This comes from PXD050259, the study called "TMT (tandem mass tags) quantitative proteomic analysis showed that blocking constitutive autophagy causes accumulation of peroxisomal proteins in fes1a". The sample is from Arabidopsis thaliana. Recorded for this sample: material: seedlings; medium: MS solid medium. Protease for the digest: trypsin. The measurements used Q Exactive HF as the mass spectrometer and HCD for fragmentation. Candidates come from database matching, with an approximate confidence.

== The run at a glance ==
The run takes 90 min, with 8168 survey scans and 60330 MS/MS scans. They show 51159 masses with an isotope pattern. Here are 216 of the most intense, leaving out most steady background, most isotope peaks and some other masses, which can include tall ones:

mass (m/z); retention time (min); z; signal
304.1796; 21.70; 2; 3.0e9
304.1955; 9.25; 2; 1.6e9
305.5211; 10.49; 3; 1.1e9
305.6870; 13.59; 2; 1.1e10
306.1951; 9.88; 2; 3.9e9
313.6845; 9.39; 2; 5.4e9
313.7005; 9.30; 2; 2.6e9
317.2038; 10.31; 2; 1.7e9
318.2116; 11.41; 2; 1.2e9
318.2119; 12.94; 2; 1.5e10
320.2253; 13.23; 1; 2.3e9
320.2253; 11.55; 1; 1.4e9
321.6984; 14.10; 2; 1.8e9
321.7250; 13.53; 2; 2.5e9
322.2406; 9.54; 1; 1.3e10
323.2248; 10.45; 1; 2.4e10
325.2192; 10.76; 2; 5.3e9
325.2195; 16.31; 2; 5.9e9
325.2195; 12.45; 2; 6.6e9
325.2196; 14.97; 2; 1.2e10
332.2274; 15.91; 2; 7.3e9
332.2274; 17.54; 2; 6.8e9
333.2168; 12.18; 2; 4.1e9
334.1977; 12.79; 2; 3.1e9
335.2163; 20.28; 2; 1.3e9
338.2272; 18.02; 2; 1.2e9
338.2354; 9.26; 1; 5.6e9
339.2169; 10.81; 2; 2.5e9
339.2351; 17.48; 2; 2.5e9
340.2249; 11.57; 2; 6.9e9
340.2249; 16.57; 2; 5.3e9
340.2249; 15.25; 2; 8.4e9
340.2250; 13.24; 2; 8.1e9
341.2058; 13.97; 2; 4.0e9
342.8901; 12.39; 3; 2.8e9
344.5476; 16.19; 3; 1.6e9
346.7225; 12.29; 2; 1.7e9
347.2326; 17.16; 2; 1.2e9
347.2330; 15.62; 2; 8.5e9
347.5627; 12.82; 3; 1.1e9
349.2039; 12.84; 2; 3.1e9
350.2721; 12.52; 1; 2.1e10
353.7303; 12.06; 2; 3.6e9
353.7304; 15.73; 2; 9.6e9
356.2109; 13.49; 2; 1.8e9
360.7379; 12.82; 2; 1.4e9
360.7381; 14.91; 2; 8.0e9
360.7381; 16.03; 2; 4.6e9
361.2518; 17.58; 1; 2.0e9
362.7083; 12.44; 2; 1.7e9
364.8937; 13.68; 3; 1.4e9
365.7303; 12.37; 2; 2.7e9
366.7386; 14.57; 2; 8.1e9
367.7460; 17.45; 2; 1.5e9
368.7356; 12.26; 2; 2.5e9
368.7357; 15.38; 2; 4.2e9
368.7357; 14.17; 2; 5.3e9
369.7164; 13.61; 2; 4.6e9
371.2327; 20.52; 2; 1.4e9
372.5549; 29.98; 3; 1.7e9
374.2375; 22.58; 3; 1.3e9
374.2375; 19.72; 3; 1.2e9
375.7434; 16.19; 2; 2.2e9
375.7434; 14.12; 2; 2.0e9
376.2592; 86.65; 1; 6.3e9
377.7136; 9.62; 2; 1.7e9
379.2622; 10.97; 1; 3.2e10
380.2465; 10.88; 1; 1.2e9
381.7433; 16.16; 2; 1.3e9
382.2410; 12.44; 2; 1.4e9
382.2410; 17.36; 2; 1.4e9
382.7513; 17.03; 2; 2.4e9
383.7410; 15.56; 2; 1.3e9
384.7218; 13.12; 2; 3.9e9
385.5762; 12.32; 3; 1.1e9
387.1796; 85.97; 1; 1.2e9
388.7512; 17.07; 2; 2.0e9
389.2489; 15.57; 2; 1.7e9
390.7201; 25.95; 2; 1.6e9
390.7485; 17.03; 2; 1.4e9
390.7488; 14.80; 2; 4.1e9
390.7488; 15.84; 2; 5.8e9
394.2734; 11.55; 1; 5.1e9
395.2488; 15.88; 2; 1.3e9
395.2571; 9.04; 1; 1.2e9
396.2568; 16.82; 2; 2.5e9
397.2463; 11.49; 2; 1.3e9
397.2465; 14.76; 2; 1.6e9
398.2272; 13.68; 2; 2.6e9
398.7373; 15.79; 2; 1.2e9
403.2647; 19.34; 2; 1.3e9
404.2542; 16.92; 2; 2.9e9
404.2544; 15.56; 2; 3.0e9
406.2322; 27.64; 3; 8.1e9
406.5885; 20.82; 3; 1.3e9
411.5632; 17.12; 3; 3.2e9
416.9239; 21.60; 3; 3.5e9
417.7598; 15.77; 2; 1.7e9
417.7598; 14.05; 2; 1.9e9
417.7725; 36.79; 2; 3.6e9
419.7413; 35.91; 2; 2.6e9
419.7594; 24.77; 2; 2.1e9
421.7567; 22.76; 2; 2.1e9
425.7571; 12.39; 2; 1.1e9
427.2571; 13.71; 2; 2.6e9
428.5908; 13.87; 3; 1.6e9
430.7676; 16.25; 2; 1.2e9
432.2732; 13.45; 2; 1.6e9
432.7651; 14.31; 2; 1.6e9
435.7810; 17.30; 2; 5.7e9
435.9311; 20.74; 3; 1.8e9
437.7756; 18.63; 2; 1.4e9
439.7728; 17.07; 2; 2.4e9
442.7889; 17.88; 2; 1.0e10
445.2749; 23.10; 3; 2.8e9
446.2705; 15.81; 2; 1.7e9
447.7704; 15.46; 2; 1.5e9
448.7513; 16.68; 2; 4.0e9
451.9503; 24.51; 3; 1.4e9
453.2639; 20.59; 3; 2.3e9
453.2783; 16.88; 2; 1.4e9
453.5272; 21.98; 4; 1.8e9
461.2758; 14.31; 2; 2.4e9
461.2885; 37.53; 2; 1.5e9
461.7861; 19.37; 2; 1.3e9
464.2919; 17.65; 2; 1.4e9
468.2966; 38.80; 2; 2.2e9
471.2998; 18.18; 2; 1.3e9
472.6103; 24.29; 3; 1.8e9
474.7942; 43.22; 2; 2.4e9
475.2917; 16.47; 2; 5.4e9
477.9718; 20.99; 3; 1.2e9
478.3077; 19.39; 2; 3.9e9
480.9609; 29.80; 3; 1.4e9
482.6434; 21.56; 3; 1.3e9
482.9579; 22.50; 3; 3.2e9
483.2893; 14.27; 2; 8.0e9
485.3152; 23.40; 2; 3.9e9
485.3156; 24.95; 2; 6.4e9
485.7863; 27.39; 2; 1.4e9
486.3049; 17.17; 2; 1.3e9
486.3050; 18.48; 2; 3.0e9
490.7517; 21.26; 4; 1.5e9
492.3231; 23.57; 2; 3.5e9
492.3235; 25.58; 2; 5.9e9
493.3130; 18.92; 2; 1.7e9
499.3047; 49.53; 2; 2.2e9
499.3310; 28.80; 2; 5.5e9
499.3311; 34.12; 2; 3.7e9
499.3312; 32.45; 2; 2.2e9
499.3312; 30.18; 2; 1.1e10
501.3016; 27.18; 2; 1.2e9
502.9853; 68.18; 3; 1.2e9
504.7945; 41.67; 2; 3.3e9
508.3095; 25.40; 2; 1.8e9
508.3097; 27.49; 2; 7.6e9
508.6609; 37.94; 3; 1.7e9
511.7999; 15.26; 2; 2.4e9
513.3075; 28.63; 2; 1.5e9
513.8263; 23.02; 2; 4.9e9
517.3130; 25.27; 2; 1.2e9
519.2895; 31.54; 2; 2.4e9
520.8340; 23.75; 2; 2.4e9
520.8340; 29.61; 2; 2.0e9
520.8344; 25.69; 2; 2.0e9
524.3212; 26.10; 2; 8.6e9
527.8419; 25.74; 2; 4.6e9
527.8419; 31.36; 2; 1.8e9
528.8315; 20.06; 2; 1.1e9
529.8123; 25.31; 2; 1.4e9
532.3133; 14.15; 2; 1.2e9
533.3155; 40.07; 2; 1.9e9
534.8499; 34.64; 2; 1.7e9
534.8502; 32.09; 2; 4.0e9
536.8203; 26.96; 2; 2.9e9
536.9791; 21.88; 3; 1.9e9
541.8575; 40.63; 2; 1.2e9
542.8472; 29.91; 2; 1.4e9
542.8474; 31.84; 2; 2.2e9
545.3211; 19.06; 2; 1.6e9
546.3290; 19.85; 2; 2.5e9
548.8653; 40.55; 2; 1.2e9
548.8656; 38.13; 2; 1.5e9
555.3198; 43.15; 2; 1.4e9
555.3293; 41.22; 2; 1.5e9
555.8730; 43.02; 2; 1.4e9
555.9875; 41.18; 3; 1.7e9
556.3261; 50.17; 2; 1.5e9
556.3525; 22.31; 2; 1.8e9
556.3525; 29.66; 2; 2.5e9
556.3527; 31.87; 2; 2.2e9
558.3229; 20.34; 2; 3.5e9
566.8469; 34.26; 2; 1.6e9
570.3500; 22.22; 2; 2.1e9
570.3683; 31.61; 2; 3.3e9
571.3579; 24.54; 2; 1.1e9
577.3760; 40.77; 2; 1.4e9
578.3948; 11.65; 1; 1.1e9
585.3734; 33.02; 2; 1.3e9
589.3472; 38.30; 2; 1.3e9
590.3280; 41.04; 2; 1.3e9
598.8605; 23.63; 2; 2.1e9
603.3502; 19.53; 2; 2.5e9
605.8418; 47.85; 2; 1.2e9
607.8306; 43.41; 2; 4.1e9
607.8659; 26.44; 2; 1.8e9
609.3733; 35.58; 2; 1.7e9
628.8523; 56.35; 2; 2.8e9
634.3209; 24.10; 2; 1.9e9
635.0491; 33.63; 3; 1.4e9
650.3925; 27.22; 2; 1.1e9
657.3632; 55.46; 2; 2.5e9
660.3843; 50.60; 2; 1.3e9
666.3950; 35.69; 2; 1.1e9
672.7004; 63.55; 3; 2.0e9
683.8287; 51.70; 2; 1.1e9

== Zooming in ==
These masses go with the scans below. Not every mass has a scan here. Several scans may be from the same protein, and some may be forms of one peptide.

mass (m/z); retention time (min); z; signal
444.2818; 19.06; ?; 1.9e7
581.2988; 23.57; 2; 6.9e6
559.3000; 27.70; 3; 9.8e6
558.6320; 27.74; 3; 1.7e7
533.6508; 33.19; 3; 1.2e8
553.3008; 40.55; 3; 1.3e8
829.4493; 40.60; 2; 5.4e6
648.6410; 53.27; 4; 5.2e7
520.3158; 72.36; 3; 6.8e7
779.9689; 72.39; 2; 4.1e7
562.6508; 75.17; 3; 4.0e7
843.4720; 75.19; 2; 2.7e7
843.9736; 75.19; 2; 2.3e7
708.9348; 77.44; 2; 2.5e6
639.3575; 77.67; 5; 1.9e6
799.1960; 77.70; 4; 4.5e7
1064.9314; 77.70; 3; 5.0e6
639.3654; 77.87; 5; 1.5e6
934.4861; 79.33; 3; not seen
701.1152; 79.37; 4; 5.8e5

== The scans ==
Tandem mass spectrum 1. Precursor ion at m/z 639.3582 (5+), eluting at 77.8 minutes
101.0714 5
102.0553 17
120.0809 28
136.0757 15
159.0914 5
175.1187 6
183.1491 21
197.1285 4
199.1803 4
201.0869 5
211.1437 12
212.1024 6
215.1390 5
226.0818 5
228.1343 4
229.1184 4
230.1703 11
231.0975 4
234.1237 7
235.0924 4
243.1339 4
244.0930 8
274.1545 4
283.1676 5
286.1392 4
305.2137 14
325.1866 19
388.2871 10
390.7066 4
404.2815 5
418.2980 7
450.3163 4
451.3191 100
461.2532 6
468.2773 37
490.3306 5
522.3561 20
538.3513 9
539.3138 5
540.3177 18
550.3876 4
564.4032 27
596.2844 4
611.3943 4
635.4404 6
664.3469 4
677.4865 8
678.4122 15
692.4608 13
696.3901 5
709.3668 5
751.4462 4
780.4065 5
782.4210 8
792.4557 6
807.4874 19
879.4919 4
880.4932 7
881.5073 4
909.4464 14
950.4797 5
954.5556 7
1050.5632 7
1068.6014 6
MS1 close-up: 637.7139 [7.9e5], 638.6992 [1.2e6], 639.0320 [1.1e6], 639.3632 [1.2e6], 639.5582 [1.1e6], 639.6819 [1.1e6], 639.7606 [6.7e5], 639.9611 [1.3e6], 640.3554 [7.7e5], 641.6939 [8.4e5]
Plausible peptides:
1) (tmtpro)-YPLNEELLTEAPNVNESAVQLIK(tmtpro) (90%)
Source protein: Assimilatory sulfite reductase (ferredoxin), chloroplastic (SIR, Q9LZ66)
Identified fragments: 451.3191 (y1), 564.4032 (y2), 677.4865 (y3), 468.2773 (b1), 678.4122 (b3), 792.4557 (b4), 325.1866 (PLN internal), 101.0714 (imm. Q), 102.0553 (imm. E), 136.0757 (imm. Y), 305.2137 (tag ion)

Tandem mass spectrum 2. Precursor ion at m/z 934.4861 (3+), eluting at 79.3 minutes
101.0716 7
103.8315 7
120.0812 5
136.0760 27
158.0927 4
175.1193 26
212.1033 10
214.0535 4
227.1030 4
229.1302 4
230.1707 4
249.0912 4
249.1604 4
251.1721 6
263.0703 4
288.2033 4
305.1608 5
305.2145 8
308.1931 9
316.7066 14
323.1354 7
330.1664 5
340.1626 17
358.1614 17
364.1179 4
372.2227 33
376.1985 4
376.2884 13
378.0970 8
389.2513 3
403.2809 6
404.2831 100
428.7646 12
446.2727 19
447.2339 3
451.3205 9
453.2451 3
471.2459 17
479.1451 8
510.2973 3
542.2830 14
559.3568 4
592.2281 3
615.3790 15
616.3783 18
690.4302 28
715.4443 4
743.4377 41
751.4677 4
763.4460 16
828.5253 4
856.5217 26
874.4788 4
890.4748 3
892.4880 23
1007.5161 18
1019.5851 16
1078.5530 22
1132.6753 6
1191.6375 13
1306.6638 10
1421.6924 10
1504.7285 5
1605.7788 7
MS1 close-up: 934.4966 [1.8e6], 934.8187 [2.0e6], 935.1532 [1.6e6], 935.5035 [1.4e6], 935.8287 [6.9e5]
Plausible peptides:
1) (tmtpro)-VPNQLYLTM(ox)DDLADEFGIGTLR (99%)
Source protein: Assimilatory sulfite reductase (ferredoxin), chloroplastic (SIR, Q9LZ66)
Identified fragments: 175.1193 (y1), 288.2033 (y2), 389.2513 (y3), 446.2727 (y4), 559.3568 (y5), 616.3783 (y6), 763.4460 (y7), 892.4880 (y8), 1007.5161 (y9), 1078.5530 (y10), 1191.6375 (y11), 1306.6638 (y12), 1421.6924 (y13), 404.2831 (b1), 615.3790 (b3), 743.4377 (b4), 856.5217 (b5), 1019.5851 (b6), 1132.6753 (b7), 158.0927 (y1-NH3), 372.2227 (y3-NH3), 874.4788 (y8-H2O), 1504.7285 (y14-CH4SO), 1605.7788 (y15-CH4SO), 376.2884 (a1), 715.4443 (a4), 828.5253 (a5), 212.1033 (PN internal), 249.0912 (TM(ox) internal), 263.0703 (M(ox)D internal), 340.1626 (PNQ internal), 364.1179 (TM(ox)D internal), 378.0970 (M(ox)DD internal), 453.2451 (PNQL internal), 479.1451 (TM(ox)DD internal), 101.0716 (imm. Q), 120.0812 (imm. F), 136.0760 (imm. Y), 305.2145 (tag ion)

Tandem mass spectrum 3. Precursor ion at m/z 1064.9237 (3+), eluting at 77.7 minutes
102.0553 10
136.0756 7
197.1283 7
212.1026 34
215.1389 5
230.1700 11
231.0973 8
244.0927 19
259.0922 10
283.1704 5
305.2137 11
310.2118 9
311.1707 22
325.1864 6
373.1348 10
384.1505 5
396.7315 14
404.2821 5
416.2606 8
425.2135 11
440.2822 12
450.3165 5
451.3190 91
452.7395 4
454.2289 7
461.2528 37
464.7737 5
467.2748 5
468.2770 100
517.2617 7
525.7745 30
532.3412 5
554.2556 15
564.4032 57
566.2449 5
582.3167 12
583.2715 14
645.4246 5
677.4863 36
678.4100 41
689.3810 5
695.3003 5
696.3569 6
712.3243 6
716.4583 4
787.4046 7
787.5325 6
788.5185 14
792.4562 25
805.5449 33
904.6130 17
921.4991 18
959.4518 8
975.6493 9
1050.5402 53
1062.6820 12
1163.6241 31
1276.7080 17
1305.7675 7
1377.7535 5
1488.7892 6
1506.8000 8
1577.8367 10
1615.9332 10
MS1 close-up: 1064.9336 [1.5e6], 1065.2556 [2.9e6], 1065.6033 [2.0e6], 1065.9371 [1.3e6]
Same neutral mass as scan 1, at another charge and at about the same time. Recurring here: that scan's b1, b3, b4, y1, y2 and y3.
Plausible peptides:
1) (tmtpro)-YPLNEELLTEAPNVNESAVQLIK(tmtpro) (99%)
Source protein: Assimilatory sulfite reductase (ferredoxin), chloroplastic (SIR, Q9LZ66)
Identified fragments: 451.3190 (y1), 564.4032 (y2), 677.4863 (y3), 805.5449 (y4), 904.6130 (y5), 975.6493 (y6), 1062.6820 (y7), 1305.7675 (y9), 1615.9332 (y12), 468.2770 (b1), 678.4100 (b3), 792.4562 (b4), 921.4991 (b5), 1050.5402 (b6), 1163.6241 (b7), 1276.7080 (b8), 1377.7535 (b9), 1506.8000 (b10), 1577.8367 (b11), 787.5325 (y4-H2O), 788.5185 (y4-NH3), 1488.7892 (b10-H2O), 440.2822 (a1), 197.1283 (LT-H2O internal), 212.1026 (PN internal), 215.1389 (LT internal), 231.0973 (TE internal), 244.0927 (NE internal), 259.0922 (EE internal), 311.1707 (PNV internal), 325.1864 (PLN internal), 373.1348 (NEE internal), 425.2135 (PNVN internal), 454.2289 (PLNE internal), 554.2556 (PNVNE internal), 583.2715 (PLNEE internal), 696.3569 (PLNEEL internal), 102.0553 (imm. E), 136.0756 (imm. Y), 305.2137 (tag ion)

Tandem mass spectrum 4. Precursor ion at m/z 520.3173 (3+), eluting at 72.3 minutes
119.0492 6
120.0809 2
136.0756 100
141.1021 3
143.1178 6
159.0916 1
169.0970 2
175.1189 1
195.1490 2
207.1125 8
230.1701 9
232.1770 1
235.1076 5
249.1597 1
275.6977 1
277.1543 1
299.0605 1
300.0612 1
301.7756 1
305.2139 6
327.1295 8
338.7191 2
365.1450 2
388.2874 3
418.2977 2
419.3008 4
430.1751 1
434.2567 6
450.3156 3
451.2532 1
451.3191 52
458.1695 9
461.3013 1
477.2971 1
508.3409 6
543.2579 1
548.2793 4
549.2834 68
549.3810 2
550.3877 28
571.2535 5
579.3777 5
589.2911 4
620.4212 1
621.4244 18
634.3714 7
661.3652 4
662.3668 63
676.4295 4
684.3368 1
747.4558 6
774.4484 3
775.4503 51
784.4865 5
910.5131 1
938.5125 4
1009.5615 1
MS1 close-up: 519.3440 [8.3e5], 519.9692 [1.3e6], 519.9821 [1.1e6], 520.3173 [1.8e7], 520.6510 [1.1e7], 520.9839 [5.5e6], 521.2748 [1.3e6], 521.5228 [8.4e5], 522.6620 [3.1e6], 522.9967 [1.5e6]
Plausible peptides:
1) (tmtpro)-EDILYAVK(tmtpro) (99%)
Source protein: Assimilatory sulfite reductase (ferredoxin), chloroplastic (SIR, Q9LZ66)
Identified fragments: 451.3191 (y1), 550.3877 (y2), 275.6977 (y2^2+), 621.4244 (y3), 784.4865 (y4), 434.2567 (b1), 549.2834 (b2), 662.3668 (b3), 775.4503 (b4), 938.5125 (b5), 634.3714 (a3), 747.4558 (a4), 910.5131 (a5), 207.1125 (YA-CO internal), 235.1076 (YA internal), 249.1597 (LY-CO internal), 277.1543 (LY internal), 136.0756 (imm. Y), 305.2139 (tag ion)

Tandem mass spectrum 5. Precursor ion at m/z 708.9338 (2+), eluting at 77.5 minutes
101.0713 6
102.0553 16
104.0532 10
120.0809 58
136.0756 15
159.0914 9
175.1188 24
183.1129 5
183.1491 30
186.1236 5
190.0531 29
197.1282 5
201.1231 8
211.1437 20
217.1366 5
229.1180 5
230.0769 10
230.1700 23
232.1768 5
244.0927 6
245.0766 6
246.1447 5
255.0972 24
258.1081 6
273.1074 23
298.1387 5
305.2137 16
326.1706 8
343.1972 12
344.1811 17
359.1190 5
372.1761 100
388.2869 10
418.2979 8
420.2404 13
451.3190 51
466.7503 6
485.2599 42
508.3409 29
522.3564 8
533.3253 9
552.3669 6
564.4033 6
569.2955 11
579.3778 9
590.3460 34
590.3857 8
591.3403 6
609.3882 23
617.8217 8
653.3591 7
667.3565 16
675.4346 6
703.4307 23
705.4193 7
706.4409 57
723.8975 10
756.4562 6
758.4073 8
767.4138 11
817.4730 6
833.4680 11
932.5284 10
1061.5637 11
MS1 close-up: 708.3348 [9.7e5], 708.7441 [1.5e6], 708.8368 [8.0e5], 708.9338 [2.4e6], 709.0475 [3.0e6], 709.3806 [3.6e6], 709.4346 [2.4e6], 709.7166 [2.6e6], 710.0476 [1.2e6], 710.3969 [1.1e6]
Plausible peptides:
1) (ac)-TEVLLLPGTK(tmtpro) (99%)
Source protein: UDP-glycosyltransferase 89A2 (UGT89A2, Q9LZD8)
Identified fragments: 451.3190 (y1), 552.3669 (y2), 609.3882 (y3), 706.4409 (y4), 273.1074 (b2), 372.1761 (b3), 485.2599 (b4), 255.0972 (b2-H2O), 344.1811 (a3), 102.0553 (imm. E), 305.2137 (tag ion)
Probable second peptide in the scan: (tmtpro)-DLGINDEVMLLSDGNGEFTGK(tmtpro)/4 at m/z 708.87, with 508.3409 (y2), 533.3253 (b2), 590.3460 (b3), 703.4307 (b4), 756.4562 (y4), 817.4730 (b5)

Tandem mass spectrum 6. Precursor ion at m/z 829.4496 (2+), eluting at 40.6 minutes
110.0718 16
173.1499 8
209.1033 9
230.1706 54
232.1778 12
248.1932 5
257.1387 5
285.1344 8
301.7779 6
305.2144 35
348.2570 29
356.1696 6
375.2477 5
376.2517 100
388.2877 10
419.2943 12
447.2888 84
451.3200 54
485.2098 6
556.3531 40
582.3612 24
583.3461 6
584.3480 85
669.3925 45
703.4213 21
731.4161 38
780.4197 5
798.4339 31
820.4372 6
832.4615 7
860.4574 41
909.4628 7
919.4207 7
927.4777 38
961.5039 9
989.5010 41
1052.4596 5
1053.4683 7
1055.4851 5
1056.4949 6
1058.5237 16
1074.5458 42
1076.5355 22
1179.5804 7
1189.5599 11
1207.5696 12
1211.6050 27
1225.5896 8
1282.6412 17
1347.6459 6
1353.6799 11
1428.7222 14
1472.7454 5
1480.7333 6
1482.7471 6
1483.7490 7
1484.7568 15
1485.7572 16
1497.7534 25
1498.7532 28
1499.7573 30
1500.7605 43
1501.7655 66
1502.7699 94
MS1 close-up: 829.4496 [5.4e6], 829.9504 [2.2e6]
Plausible peptides:
1) (tmtpro)-AAHFEESMK(tmtpro) (99%)
Source protein: Cell division control protein 48 homolog A (CDC48A, P54609) (or a close relative)
Identified fragments: 451.3200 (y1), 582.3612 (y2), 669.3925 (y3), 798.4339 (y4), 927.4777 (y5), 1074.5458 (y6), 1211.6050 (y7), 1282.6412 (y8), 376.2517 (b1), 447.2888 (b2), 584.3480 (b3), 731.4161 (b4), 860.4574 (b5), 989.5010 (b6), 1076.5355 (b7), 1207.5696 (b8), 780.4197 (y4-H2O), 909.4628 (y5-H2O), 1058.5237 (b7-H2O), 1189.5599 (b8-H2O), 348.2570 (a1), 419.2943 (a2), 556.3531 (a3), 703.4213 (a4), 832.4615 (a5), 961.5039 (a6), 1179.5804 (a8), 820.4372 (prec-H2O^2+), 209.1033 (AH internal), 257.1387 (HF-CO internal), 285.1344 (HF internal), 356.1696 (AHF internal), 110.0718 (imm. H), 305.2144 (tag ion)

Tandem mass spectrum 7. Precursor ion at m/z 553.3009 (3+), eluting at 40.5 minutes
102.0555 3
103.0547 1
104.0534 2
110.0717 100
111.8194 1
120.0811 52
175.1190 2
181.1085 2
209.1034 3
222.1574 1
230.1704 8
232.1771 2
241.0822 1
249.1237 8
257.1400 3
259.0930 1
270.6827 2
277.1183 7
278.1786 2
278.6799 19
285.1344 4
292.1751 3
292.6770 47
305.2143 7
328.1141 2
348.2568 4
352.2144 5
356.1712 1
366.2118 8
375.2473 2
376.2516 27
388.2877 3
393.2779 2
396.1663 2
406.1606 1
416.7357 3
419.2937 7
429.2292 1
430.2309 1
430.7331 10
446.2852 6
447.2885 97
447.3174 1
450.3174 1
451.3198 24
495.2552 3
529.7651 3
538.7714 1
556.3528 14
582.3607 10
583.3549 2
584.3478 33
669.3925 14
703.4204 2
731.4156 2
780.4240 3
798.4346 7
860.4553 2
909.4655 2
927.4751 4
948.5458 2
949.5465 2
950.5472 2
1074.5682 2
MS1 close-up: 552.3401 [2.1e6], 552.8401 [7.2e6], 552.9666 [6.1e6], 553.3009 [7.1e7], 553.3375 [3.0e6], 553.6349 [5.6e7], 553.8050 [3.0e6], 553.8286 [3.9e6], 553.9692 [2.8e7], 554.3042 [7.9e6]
Same neutral mass as scan 6, in a different charge state and at about the same time. Shared peaks include scan 6's b3, b4, b5, y1, y2, y3, y4 and y5.
Plausible peptides:
1) (tmtpro)-AAHFEESMK(tmtpro) (99%)
Source protein: Cell division control protein 48 homolog A (CDC48A, P54609) (or a close relative)
Identified fragments: 451.3198 (y1), 582.3607 (y2), 669.3925 (y3), 798.4346 (y4), 927.4751 (y5), 376.2516 (b1), 447.2885 (b2), 584.3478 (b3), 292.6770 (b3^2+), 731.4156 (b4), 366.2118 (b4^2+), 860.4553 (b5), 430.7331 (b5^2+), 495.2552 (b6^2+), 538.7714 (b7^2+), 780.4240 (y4-H2O), 909.4655 (y5-H2O), 529.7651 (b7-H2O^2+), 348.2568 (a1), 419.2937 (a2), 556.3528 (a3), 703.4204 (a4), 181.1085 (AH-CO internal), 209.1034 (AH internal), 241.0822 (EE-H2O internal), 249.1237 (FE-CO internal), 257.1400 (HF-CO internal), 259.0930 (EE internal), 277.1183 (FE internal), 285.1344 (HF internal), 356.1712 (AHF internal), 406.1606 (FEE internal), 102.0555 (imm. E), 104.0534 (imm. M), 110.0717 (imm. H), 120.0811 (imm. F), 305.2143 (tag ion)

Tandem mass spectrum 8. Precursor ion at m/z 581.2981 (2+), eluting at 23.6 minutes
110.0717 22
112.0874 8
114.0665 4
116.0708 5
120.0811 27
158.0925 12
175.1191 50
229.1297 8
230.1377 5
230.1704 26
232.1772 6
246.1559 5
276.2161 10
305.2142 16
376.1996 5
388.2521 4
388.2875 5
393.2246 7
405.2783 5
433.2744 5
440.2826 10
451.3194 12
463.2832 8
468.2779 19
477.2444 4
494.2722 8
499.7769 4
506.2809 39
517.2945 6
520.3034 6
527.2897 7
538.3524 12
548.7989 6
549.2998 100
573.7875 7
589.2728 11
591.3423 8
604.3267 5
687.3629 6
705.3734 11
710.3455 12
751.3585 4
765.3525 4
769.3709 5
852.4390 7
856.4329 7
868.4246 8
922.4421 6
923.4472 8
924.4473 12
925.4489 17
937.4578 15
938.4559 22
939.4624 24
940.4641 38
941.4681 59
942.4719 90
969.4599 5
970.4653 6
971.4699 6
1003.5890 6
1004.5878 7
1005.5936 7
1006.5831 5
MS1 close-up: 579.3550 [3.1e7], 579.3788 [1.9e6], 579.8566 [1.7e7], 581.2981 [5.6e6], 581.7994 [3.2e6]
Plausible peptides:
1) (tmtpro)-M(ox)ESTFAR (99%)
Source protein: Assimilatory sulfite reductase (ferredoxin), chloroplastic (SIR, Q9LZ66)
Identified fragments: 175.1191 (y1), 246.1559 (y2), 393.2246 (y3), 494.2722 (y4), 710.3455 (y6), 769.3709 (b4), 158.0925 (y1-NH3), 229.1297 (y2-NH3), 376.1996 (y3-NH3), 477.2444 (y4-NH3), 517.2945 (b2-CH4SO), 604.3267 (b3-CH4SO), 705.3734 (b4-CH4SO), 751.3585 (b4-H2O), 852.4390 (b5-CH4SO), 969.4599 (b6-H2O), 549.2998 (prec-CH4SO^2+), 112.0874 (imm. R-NH3), 120.0811 (imm. F), 305.2142 (tag ion), 970.4653 (b6-H2O M+1), 971.4699 (b6-H2O M+2)

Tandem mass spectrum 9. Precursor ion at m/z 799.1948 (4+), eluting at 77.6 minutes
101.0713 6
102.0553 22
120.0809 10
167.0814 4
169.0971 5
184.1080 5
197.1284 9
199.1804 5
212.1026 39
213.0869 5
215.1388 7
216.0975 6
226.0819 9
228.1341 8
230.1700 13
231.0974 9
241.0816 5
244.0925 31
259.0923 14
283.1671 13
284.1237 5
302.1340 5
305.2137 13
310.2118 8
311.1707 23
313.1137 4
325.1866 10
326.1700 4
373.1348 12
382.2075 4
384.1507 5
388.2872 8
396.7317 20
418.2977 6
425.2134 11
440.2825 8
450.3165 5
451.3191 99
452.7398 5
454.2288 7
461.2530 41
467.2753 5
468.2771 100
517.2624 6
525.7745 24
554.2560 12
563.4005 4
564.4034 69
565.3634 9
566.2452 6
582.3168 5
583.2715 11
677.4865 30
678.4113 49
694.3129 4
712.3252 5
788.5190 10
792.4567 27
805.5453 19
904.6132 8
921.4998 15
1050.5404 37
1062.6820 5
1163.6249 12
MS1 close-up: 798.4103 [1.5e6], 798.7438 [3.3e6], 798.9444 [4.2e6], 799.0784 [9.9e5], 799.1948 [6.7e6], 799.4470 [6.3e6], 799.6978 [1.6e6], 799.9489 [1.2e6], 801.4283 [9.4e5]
Plausible peptides:
1) (tmtpro)-YPLNEELLTEAPNVNESAVQLIK(tmtpro) as its M+1 isotope (35%)
2) (tmtpro)-YPLNEELLTEAPN(deam)VNESAVQLIK(tmtpro) (35%)
3) (tmtpro)-YPLNEELLTEAPNVN(deam)ESAVQLIK(tmtpro) (30%)
Source protein: Assimilatory sulfite reductase (ferredoxin), chloroplastic (SIR, Q9LZ66)
Identified fragments under the best match: 451.3191 (y1), 564.4034 (y2), 677.4865 (y3), 805.5453 (y4), 904.6132 (y5), 1062.6820 (y7), 468.2771 (b1), 678.4113 (b3), 792.4567 (b4), 921.4998 (b5), 1050.5404 (b6), 1163.6249 (b7), 788.5190 (y4-NH3), 440.2825 (a1), 169.0971 (AP internal), 184.1080 (PN-CO internal), 197.1284 (LT-H2O internal), 212.1026 (PN internal), 213.0869 (TE-H2O internal), 215.1388 (LT internal), 216.0975 (NE-CO internal), 226.0819 (NE-H2O internal), 228.1341 (LN internal), 231.0974 (TE internal), 241.0816 (EE-H2O internal), 244.0925 (NE internal), 259.0923 (EE internal), 284.1237 (TEA-H2O internal), 302.1340 (TEA internal), 311.1707 (PNV internal), 325.1866 (PLN internal), 373.1348 (NEE internal), 382.2075 (APNV internal), 425.2134 (PNVN internal), 454.2288 (PLNE internal), 554.2560 (PNVNE internal), 583.2715 (PLNEE internal), 101.0713 (imm. Q), 102.0553 (imm. E), 305.2137 (tag ion)

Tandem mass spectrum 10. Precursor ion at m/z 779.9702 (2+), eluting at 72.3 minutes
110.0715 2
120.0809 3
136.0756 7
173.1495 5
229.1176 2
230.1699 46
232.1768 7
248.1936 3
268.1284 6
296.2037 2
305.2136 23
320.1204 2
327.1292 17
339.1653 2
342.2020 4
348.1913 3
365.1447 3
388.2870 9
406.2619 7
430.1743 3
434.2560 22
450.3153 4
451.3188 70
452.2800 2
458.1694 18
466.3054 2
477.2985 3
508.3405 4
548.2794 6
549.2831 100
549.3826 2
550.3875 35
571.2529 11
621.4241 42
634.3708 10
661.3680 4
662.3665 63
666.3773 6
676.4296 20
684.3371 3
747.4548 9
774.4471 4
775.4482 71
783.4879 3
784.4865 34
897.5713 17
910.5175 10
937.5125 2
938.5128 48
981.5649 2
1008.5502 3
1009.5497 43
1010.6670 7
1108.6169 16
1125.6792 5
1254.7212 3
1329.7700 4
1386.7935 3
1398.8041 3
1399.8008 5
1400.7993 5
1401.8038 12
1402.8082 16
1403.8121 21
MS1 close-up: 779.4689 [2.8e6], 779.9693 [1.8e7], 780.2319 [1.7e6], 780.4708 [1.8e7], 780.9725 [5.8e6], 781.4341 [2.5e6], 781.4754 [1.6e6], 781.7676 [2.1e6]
Same neutral mass as scan 4, in a different charge state and at about the same time. The peaks in common include scan 4's b2, b3, b4, b5, y1, y2, y3 and y4.
Plausible peptides:
1) (tmtpro)-EDILYAVK(tmtpro) (99%)
Source protein: Assimilatory sulfite reductase (ferredoxin), chloroplastic (SIR, Q9LZ66)
Identified fragments: 451.3188 (y1), 550.3875 (y2), 621.4241 (y3), 784.4865 (y4), 897.5713 (y5), 1125.6792 (y7), 434.2560 (b1), 549.2831 (b2), 662.3665 (b3), 775.4482 (b4), 938.5128 (b5), 1009.5497 (b6), 1108.6169 (b7), 406.2619 (a1), 634.3708 (a3), 747.4548 (a4), 910.5175 (a5), 229.1176 (DI internal), 342.2020 (DIL internal), 348.1913 (LYA internal), 136.0756 (imm. Y), 305.2136 (tag ion)

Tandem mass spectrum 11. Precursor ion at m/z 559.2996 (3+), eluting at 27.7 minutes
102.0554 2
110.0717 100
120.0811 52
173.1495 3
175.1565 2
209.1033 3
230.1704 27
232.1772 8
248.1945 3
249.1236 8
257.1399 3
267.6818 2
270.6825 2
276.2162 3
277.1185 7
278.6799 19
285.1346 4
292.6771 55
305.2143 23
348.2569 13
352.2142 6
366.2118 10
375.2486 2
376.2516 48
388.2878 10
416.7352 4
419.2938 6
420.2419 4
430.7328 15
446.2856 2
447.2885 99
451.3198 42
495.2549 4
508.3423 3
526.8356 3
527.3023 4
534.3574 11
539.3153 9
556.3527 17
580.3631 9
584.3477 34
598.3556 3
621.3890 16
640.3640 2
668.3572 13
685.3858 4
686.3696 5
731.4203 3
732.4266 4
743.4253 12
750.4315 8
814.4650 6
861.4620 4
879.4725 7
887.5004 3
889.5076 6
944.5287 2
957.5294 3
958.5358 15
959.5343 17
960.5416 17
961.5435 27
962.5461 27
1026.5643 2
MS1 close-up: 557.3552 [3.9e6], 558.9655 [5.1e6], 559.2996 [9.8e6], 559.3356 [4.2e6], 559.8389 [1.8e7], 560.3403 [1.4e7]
Plausible peptides:
1) (tmtpro)-AAHFEESM(ox)K(tmtpro) as its M+2 isotope (99%)
Source protein: Cell division control protein 48 homolog A (CDC48A, P54609) (or a close relative)
Identified fragments: 451.3198 (y1), 598.3556 (y2), 685.3858 (y3), 376.2516 (b1), 447.2885 (b2), 584.3477 (b3), 292.6771 (b3^2+), 731.4203 (b4), 366.2118 (b4^2+), 430.7328 (b5^2+), 495.2549 (b6^2+), 534.3574 (y2-CH4SO), 621.3890 (y3-CH4SO), 668.3572 (y3-NH3), 750.4315 (y4-CH4SO), 879.4725 (y5-CH4SO), 348.2569 (a1), 419.2938 (a2), 556.3527 (a3), 209.1033 (AH internal), 249.1236 (FE-CO internal), 257.1399 (HF-CO internal), 277.1185 (FE internal), 285.1346 (HF internal), 102.0554 (imm. E), 110.0717 (imm. H), 120.0811 (imm. F), 305.2143 (tag ion), 732.4266 (b4 M+1)

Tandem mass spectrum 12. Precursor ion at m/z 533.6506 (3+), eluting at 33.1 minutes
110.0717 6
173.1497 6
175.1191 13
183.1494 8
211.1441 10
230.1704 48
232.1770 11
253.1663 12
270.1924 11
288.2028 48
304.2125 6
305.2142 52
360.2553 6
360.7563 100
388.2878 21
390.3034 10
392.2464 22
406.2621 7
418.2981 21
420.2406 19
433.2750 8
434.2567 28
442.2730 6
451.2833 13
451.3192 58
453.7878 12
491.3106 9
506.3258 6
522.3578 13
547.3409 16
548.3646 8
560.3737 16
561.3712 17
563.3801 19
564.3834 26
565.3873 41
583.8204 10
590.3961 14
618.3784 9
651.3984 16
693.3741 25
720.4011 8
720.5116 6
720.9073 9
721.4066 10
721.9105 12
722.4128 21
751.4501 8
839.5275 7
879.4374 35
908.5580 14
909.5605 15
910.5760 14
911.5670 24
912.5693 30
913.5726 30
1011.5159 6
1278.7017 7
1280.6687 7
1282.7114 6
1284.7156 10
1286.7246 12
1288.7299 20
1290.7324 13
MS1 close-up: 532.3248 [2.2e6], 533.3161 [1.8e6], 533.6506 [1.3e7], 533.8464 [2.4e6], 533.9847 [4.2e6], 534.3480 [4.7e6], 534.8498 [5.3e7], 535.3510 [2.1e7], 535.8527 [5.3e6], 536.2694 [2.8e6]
Plausible peptides:
1) (tmtpro)-SVSDADIRK(tmtpro) (99%)
Source protein: Cell division control protein 48 homolog A (CDC48A, P54609) (or a close relative)
Identified fragments: 451.3192 (y1), 304.2125 (y2^2+), 720.5116 (y3), 360.7563 (y3^2+), 453.7878 (y5^2+), 392.2464 (b1), 491.3106 (b2), 693.3741 (b4), 879.4374 (b6), 590.3961 (y2-NH3), 305.2142 (tag ion)

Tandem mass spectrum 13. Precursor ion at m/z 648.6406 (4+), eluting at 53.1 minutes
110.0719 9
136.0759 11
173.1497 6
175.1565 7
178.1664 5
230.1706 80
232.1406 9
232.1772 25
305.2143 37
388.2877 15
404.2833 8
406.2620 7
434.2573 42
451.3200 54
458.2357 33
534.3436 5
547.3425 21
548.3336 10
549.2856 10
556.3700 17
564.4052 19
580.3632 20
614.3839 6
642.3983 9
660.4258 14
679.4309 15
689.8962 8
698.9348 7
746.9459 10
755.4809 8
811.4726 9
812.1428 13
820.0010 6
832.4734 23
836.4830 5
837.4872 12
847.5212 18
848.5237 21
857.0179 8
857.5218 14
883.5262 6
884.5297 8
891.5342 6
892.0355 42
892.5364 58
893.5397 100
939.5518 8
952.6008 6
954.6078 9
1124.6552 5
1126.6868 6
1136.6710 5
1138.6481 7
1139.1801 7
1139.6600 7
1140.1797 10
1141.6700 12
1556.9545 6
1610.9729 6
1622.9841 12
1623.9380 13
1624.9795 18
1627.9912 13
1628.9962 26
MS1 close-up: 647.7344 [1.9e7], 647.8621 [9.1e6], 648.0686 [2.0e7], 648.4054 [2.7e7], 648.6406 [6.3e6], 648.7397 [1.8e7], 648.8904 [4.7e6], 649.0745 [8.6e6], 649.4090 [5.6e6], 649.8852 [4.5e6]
Plausible peptides:
1) (tmtpro)-ENIEK(tmtpro)DIEK(tmtpro)EK(tmtpro) (85%)
2) another sequence or form (15%)
Source protein: Cell division control protein 48 homolog A (CDC48A, P54609)
Identified fragments: 451.3200 (y1), 580.3632 (y2), 434.2573 (b1), 406.2620 (a1), 305.2143 (tag ion)

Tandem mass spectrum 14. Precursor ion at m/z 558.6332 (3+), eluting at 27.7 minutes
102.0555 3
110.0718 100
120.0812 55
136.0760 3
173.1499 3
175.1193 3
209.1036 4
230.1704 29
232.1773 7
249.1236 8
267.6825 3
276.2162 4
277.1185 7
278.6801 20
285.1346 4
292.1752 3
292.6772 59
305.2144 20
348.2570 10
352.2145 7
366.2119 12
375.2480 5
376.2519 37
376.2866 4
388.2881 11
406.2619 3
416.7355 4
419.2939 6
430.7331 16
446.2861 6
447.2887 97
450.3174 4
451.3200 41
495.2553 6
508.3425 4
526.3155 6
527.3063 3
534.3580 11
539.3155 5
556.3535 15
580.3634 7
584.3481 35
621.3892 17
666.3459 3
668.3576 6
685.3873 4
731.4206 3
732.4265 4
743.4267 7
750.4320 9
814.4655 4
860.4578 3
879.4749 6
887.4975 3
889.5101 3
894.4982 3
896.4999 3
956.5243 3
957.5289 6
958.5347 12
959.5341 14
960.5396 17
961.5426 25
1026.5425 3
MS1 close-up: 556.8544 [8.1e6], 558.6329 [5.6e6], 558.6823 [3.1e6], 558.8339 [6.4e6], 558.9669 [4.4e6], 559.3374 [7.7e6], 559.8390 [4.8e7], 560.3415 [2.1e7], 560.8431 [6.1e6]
Compared with scan 6, the neutral mass is about 15.99 Da heavier. Recurring here: that scan's b1, b2, b3, b4, b5 and y1. Moved by the same mass: that scan's y3 to 685.3873.
Plausible peptides:
1) (tmtpro)-AAHFEESM(ox)K(tmtpro) (99%)
Source protein: Cell division control protein 48 homolog A (CDC48A, P54609) (or a close relative)
Identified fragments: 451.3200 (y1), 685.3873 (y3), 376.2519 (b1), 447.2887 (b2), 584.3481 (b3), 292.6772 (b3^2+), 731.4206 (b4), 366.2119 (b4^2+), 860.4578 (b5), 430.7331 (b5^2+), 495.2553 (b6^2+), 534.3580 (y2-CH4SO), 621.3892 (y3-CH4SO), 668.3576 (y3-NH3), 750.4320 (y4-CH4SO), 879.4749 (y5-CH4SO), 1026.5425 (y6-CH4SO), 348.2570 (a1), 419.2939 (a2), 556.3535 (a3), 209.1036 (AH internal), 249.1236 (FE-CO internal), 277.1185 (FE internal), 285.1346 (HF internal), 102.0555 (imm. E), 110.0718 (imm. H), 120.0812 (imm. F), 305.2144 (tag ion)

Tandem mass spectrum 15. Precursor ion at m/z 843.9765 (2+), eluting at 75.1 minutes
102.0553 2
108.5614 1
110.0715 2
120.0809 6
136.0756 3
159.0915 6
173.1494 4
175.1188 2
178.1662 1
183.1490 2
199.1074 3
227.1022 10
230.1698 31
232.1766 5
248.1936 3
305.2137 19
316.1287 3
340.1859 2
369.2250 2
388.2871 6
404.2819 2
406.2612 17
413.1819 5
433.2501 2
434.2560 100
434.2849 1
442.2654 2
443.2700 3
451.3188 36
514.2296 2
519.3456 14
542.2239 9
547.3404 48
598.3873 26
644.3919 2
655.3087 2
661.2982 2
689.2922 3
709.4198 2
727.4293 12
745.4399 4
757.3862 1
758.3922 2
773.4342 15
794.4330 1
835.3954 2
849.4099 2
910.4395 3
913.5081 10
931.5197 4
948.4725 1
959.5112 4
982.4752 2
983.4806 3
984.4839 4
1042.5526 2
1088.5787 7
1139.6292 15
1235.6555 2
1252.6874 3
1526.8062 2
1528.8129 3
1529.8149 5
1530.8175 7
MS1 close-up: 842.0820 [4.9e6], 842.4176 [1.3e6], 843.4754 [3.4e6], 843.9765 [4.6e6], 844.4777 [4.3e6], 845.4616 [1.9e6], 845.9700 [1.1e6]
Plausible peptides:
1) (tmtpro)-ELPEWEFK(tmtpro) as its M+1 isotope (99%)
Source protein: Assimilatory sulfite reductase (ferredoxin), chloroplastic (SIR, Q9LZ66)
Identified fragments: 451.3188 (y1), 598.3873 (y2), 727.4293 (y3), 913.5081 (y4), 1042.5526 (y5), 1252.6874 (y7), 434.2560 (b1), 547.3404 (b2), 644.3919 (b3), 773.4342 (b4), 959.5112 (b5), 709.4198 (y3-H2O), 1235.6555 (y7-NH3), 406.2612 (a1), 519.3456 (a2), 745.4399 (a4), 931.5197 (a5), 199.1074 (PE-CO internal), 227.1022 (PE internal), 316.1287 (EW internal), 340.1859 (LPE internal), 413.1819 (PEW internal), 542.2239 (PEWE internal), 689.2922 (PEWEF internal), 102.0553 (imm. E), 120.0809 (imm. F), 159.0915 (imm. W), 305.2137 (tag ion)

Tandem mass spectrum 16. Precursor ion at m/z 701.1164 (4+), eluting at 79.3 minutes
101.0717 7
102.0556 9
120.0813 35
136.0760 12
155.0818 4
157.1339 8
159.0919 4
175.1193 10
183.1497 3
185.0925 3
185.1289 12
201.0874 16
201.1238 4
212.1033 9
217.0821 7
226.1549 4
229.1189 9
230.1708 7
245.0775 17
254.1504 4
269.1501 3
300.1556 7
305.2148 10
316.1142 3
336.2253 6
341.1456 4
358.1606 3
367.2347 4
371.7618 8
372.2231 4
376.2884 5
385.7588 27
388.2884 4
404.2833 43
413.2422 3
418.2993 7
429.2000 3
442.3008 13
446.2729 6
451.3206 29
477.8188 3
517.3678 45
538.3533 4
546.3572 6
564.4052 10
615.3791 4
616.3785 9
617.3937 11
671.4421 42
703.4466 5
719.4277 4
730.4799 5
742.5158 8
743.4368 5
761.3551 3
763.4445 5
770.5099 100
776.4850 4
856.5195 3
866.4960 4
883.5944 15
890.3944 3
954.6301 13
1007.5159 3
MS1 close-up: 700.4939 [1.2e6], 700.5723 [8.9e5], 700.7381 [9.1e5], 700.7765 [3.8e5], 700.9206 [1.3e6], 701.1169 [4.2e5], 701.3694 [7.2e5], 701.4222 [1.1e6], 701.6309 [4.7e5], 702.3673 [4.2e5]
The same neutral mass as scan 2, at another charge and at about the same time. Recurring here: that scan's b3, b4, b5, y1, y4, y6, y7 and y9.
Plausible peptides:
1) (tmtpro)-VPNQLYLTM(ox)DDLADEFGIGTLR (90%)
Source protein: Assimilatory sulfite reductase (ferredoxin), chloroplastic (SIR, Q9LZ66)
Identified fragments: 175.1193 (y1), 446.2729 (y4), 616.3785 (y6), 763.4445 (y7), 1007.5159 (y9), 404.2833 (b1), 615.3791 (b3), 743.4368 (b4), 856.5195 (b5), 372.2231 (y3-NH3), 376.2884 (a1), 300.1556 (DLA internal), 316.1142 (ADE internal), 429.2000 (LADE internal), 101.0717 (imm. Q), 102.0556 (imm. E), 120.0813 (imm. F), 136.0760 (imm. Y), 305.2148 (tag ion)

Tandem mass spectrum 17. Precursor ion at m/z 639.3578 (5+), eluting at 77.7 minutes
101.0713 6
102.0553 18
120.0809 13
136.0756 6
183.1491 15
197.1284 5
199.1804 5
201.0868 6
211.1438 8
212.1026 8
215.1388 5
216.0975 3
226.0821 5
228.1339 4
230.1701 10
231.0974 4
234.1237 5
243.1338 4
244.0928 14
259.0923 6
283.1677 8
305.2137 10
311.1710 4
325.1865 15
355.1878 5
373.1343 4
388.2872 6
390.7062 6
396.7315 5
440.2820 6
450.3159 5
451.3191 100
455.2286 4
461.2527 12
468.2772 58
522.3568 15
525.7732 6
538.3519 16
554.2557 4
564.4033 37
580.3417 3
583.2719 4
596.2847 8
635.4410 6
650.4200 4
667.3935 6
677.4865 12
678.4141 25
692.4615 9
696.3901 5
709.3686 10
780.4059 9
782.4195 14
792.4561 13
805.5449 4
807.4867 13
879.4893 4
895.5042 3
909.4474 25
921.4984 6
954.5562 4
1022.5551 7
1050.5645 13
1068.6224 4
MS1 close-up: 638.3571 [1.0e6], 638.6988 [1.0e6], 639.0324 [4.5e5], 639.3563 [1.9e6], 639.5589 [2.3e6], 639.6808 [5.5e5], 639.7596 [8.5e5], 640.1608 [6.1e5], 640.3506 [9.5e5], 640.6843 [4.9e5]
The same precursor as scan 1 and at about the same time. Shared peaks include scan 1's b1, b3, b4, y1, y2 and y3.
Plausible peptides:
1) (tmtpro)-YPLNEELLTEAPNVNESAVQLIK(tmtpro) (90%)
Source protein: Assimilatory sulfite reductase (ferredoxin), chloroplastic (SIR, Q9LZ66)
Identified fragments: 451.3191 (y1), 564.4033 (y2), 677.4865 (y3), 805.5449 (y4), 468.2772 (b1), 678.4141 (b3), 792.4561 (b4), 921.4984 (b5), 440.2820 (a1), 650.4200 (a3), 311.1710 (PNV internal), 325.1865 (PLN internal), 373.1343 (NEE internal), 554.2557 (PNVNE internal), 583.2719 (PLNEE internal), 101.0713 (imm. Q), 102.0553 (imm. E), 136.0756 (imm. Y), 305.2137 (tag ion)

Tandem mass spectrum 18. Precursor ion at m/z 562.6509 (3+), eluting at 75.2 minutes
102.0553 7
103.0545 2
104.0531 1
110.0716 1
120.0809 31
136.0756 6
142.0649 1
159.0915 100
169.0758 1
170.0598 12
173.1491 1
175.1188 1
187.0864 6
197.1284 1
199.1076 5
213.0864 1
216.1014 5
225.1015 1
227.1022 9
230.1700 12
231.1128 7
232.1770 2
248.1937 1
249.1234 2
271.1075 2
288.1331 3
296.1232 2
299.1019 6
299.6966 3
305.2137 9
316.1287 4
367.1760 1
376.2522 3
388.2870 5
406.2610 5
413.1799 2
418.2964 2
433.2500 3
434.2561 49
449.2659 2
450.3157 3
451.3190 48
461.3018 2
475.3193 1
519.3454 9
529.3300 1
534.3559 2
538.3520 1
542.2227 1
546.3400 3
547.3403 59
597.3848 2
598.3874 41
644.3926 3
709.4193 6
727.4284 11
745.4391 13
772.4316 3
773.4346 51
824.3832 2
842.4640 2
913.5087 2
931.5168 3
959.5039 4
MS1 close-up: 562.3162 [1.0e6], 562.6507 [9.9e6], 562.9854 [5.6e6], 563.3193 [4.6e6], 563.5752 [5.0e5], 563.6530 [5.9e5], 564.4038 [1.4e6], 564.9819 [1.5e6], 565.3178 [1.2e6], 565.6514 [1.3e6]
Plausible peptides:
1) (tmtpro)-ELPEWEFK(tmtpro) (99%)
Source protein: Assimilatory sulfite reductase (ferredoxin), chloroplastic (SIR, Q9LZ66)
Identified fragments: 451.3190 (y1), 598.3874 (y2), 299.6966 (y2^2+), 727.4284 (y3), 913.5087 (y4), 434.2561 (b1), 547.3403 (b2), 644.3926 (b3), 773.4346 (b4), 709.4193 (y3-H2O), 529.3300 (b2-H2O), 406.2610 (a1), 519.3454 (a2), 745.4391 (a4), 199.1076 (PE-CO internal), 227.1022 (PE internal), 288.1331 (EW-CO internal), 316.1287 (EW internal), 413.1799 (PEW internal), 542.2227 (PEWE internal), 102.0553 (imm. E), 120.0809 (imm. F), 159.0915 (imm. W), 305.2137 (tag ion)

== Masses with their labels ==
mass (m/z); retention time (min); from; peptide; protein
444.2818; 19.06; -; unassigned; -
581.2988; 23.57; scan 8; (tmtpro)-M(ox)ESTFAR; SIR
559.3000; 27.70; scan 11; (tmtpro)-AAHFEESM(ox)K(tmtpro) as its M+2 isotope; CDC48A (or a close relative)
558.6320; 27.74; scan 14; (tmtpro)-AAHFEESM(ox)K(tmtpro); CDC48A (or a close relative)
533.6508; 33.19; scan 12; (tmtpro)-SVSDADIRK(tmtpro); CDC48A (or a close relative)
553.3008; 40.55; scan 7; (tmtpro)-AAHFEESMK(tmtpro); CDC48A (or a close relative)
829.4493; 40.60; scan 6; (tmtpro)-AAHFEESMK(tmtpro); CDC48A (or a close relative)
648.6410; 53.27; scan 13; (tmtpro)-ENIEK(tmtpro)DIEK(tmtpro)EK(tmtpro); CDC48A
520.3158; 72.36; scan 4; (tmtpro)-EDILYAVK(tmtpro); SIR
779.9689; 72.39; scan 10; (tmtpro)-EDILYAVK(tmtpro); SIR
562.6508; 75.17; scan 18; (tmtpro)-ELPEWEFK(tmtpro); SIR
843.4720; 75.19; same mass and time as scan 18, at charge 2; (tmtpro)-ELPEWEFK(tmtpro); SIR
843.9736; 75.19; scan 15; (tmtpro)-ELPEWEFK(tmtpro) as its M+1 isotope; SIR
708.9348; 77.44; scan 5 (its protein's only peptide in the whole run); (ac)-TEVLLLPGTK(tmtpro); UGT89A2 (rests on one peptide)
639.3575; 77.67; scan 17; (tmtpro)-YPLNEELLTEAPNVNESAVQLIK(tmtpro); SIR
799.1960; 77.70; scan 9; (tmtpro)-YPLNEELLTEAPNVNESAVQLIK(tmtpro) as its M+1 isotope (uncertain); SIR
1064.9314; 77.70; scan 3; (tmtpro)-YPLNEELLTEAPNVNESAVQLIK(tmtpro); SIR
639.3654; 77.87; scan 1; (tmtpro)-YPLNEELLTEAPNVNESAVQLIK(tmtpro); SIR
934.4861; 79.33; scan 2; (tmtpro)-VPNQLYLTM(ox)DDLADEFGIGTLR; SIR
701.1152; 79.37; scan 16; (tmtpro)-VPNQLYLTM(ox)DDLADEFGIGTLR; SIR

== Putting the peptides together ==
- Scans 1, 2, 3, 4, 8, 9, 10, 15, 16, 17 and 18: 5 peptides of Assimilatory sulfite reductase (ferredoxin), chloroplastic (SIR, Q9LZ66). These scans cover residues 89-111, 142-163, 334-340, 351-358 and 407-414 of its 642 residues.
- Scans 6, 7, 11, 12, 13 and 14: 3 peptides of Cell division control protein 48 homolog A (CDC48A, P54609). These scans cover residues 705-715, 737-745 and 750-758 of its 809 residues. 2 of the peptides could also come from a close relative.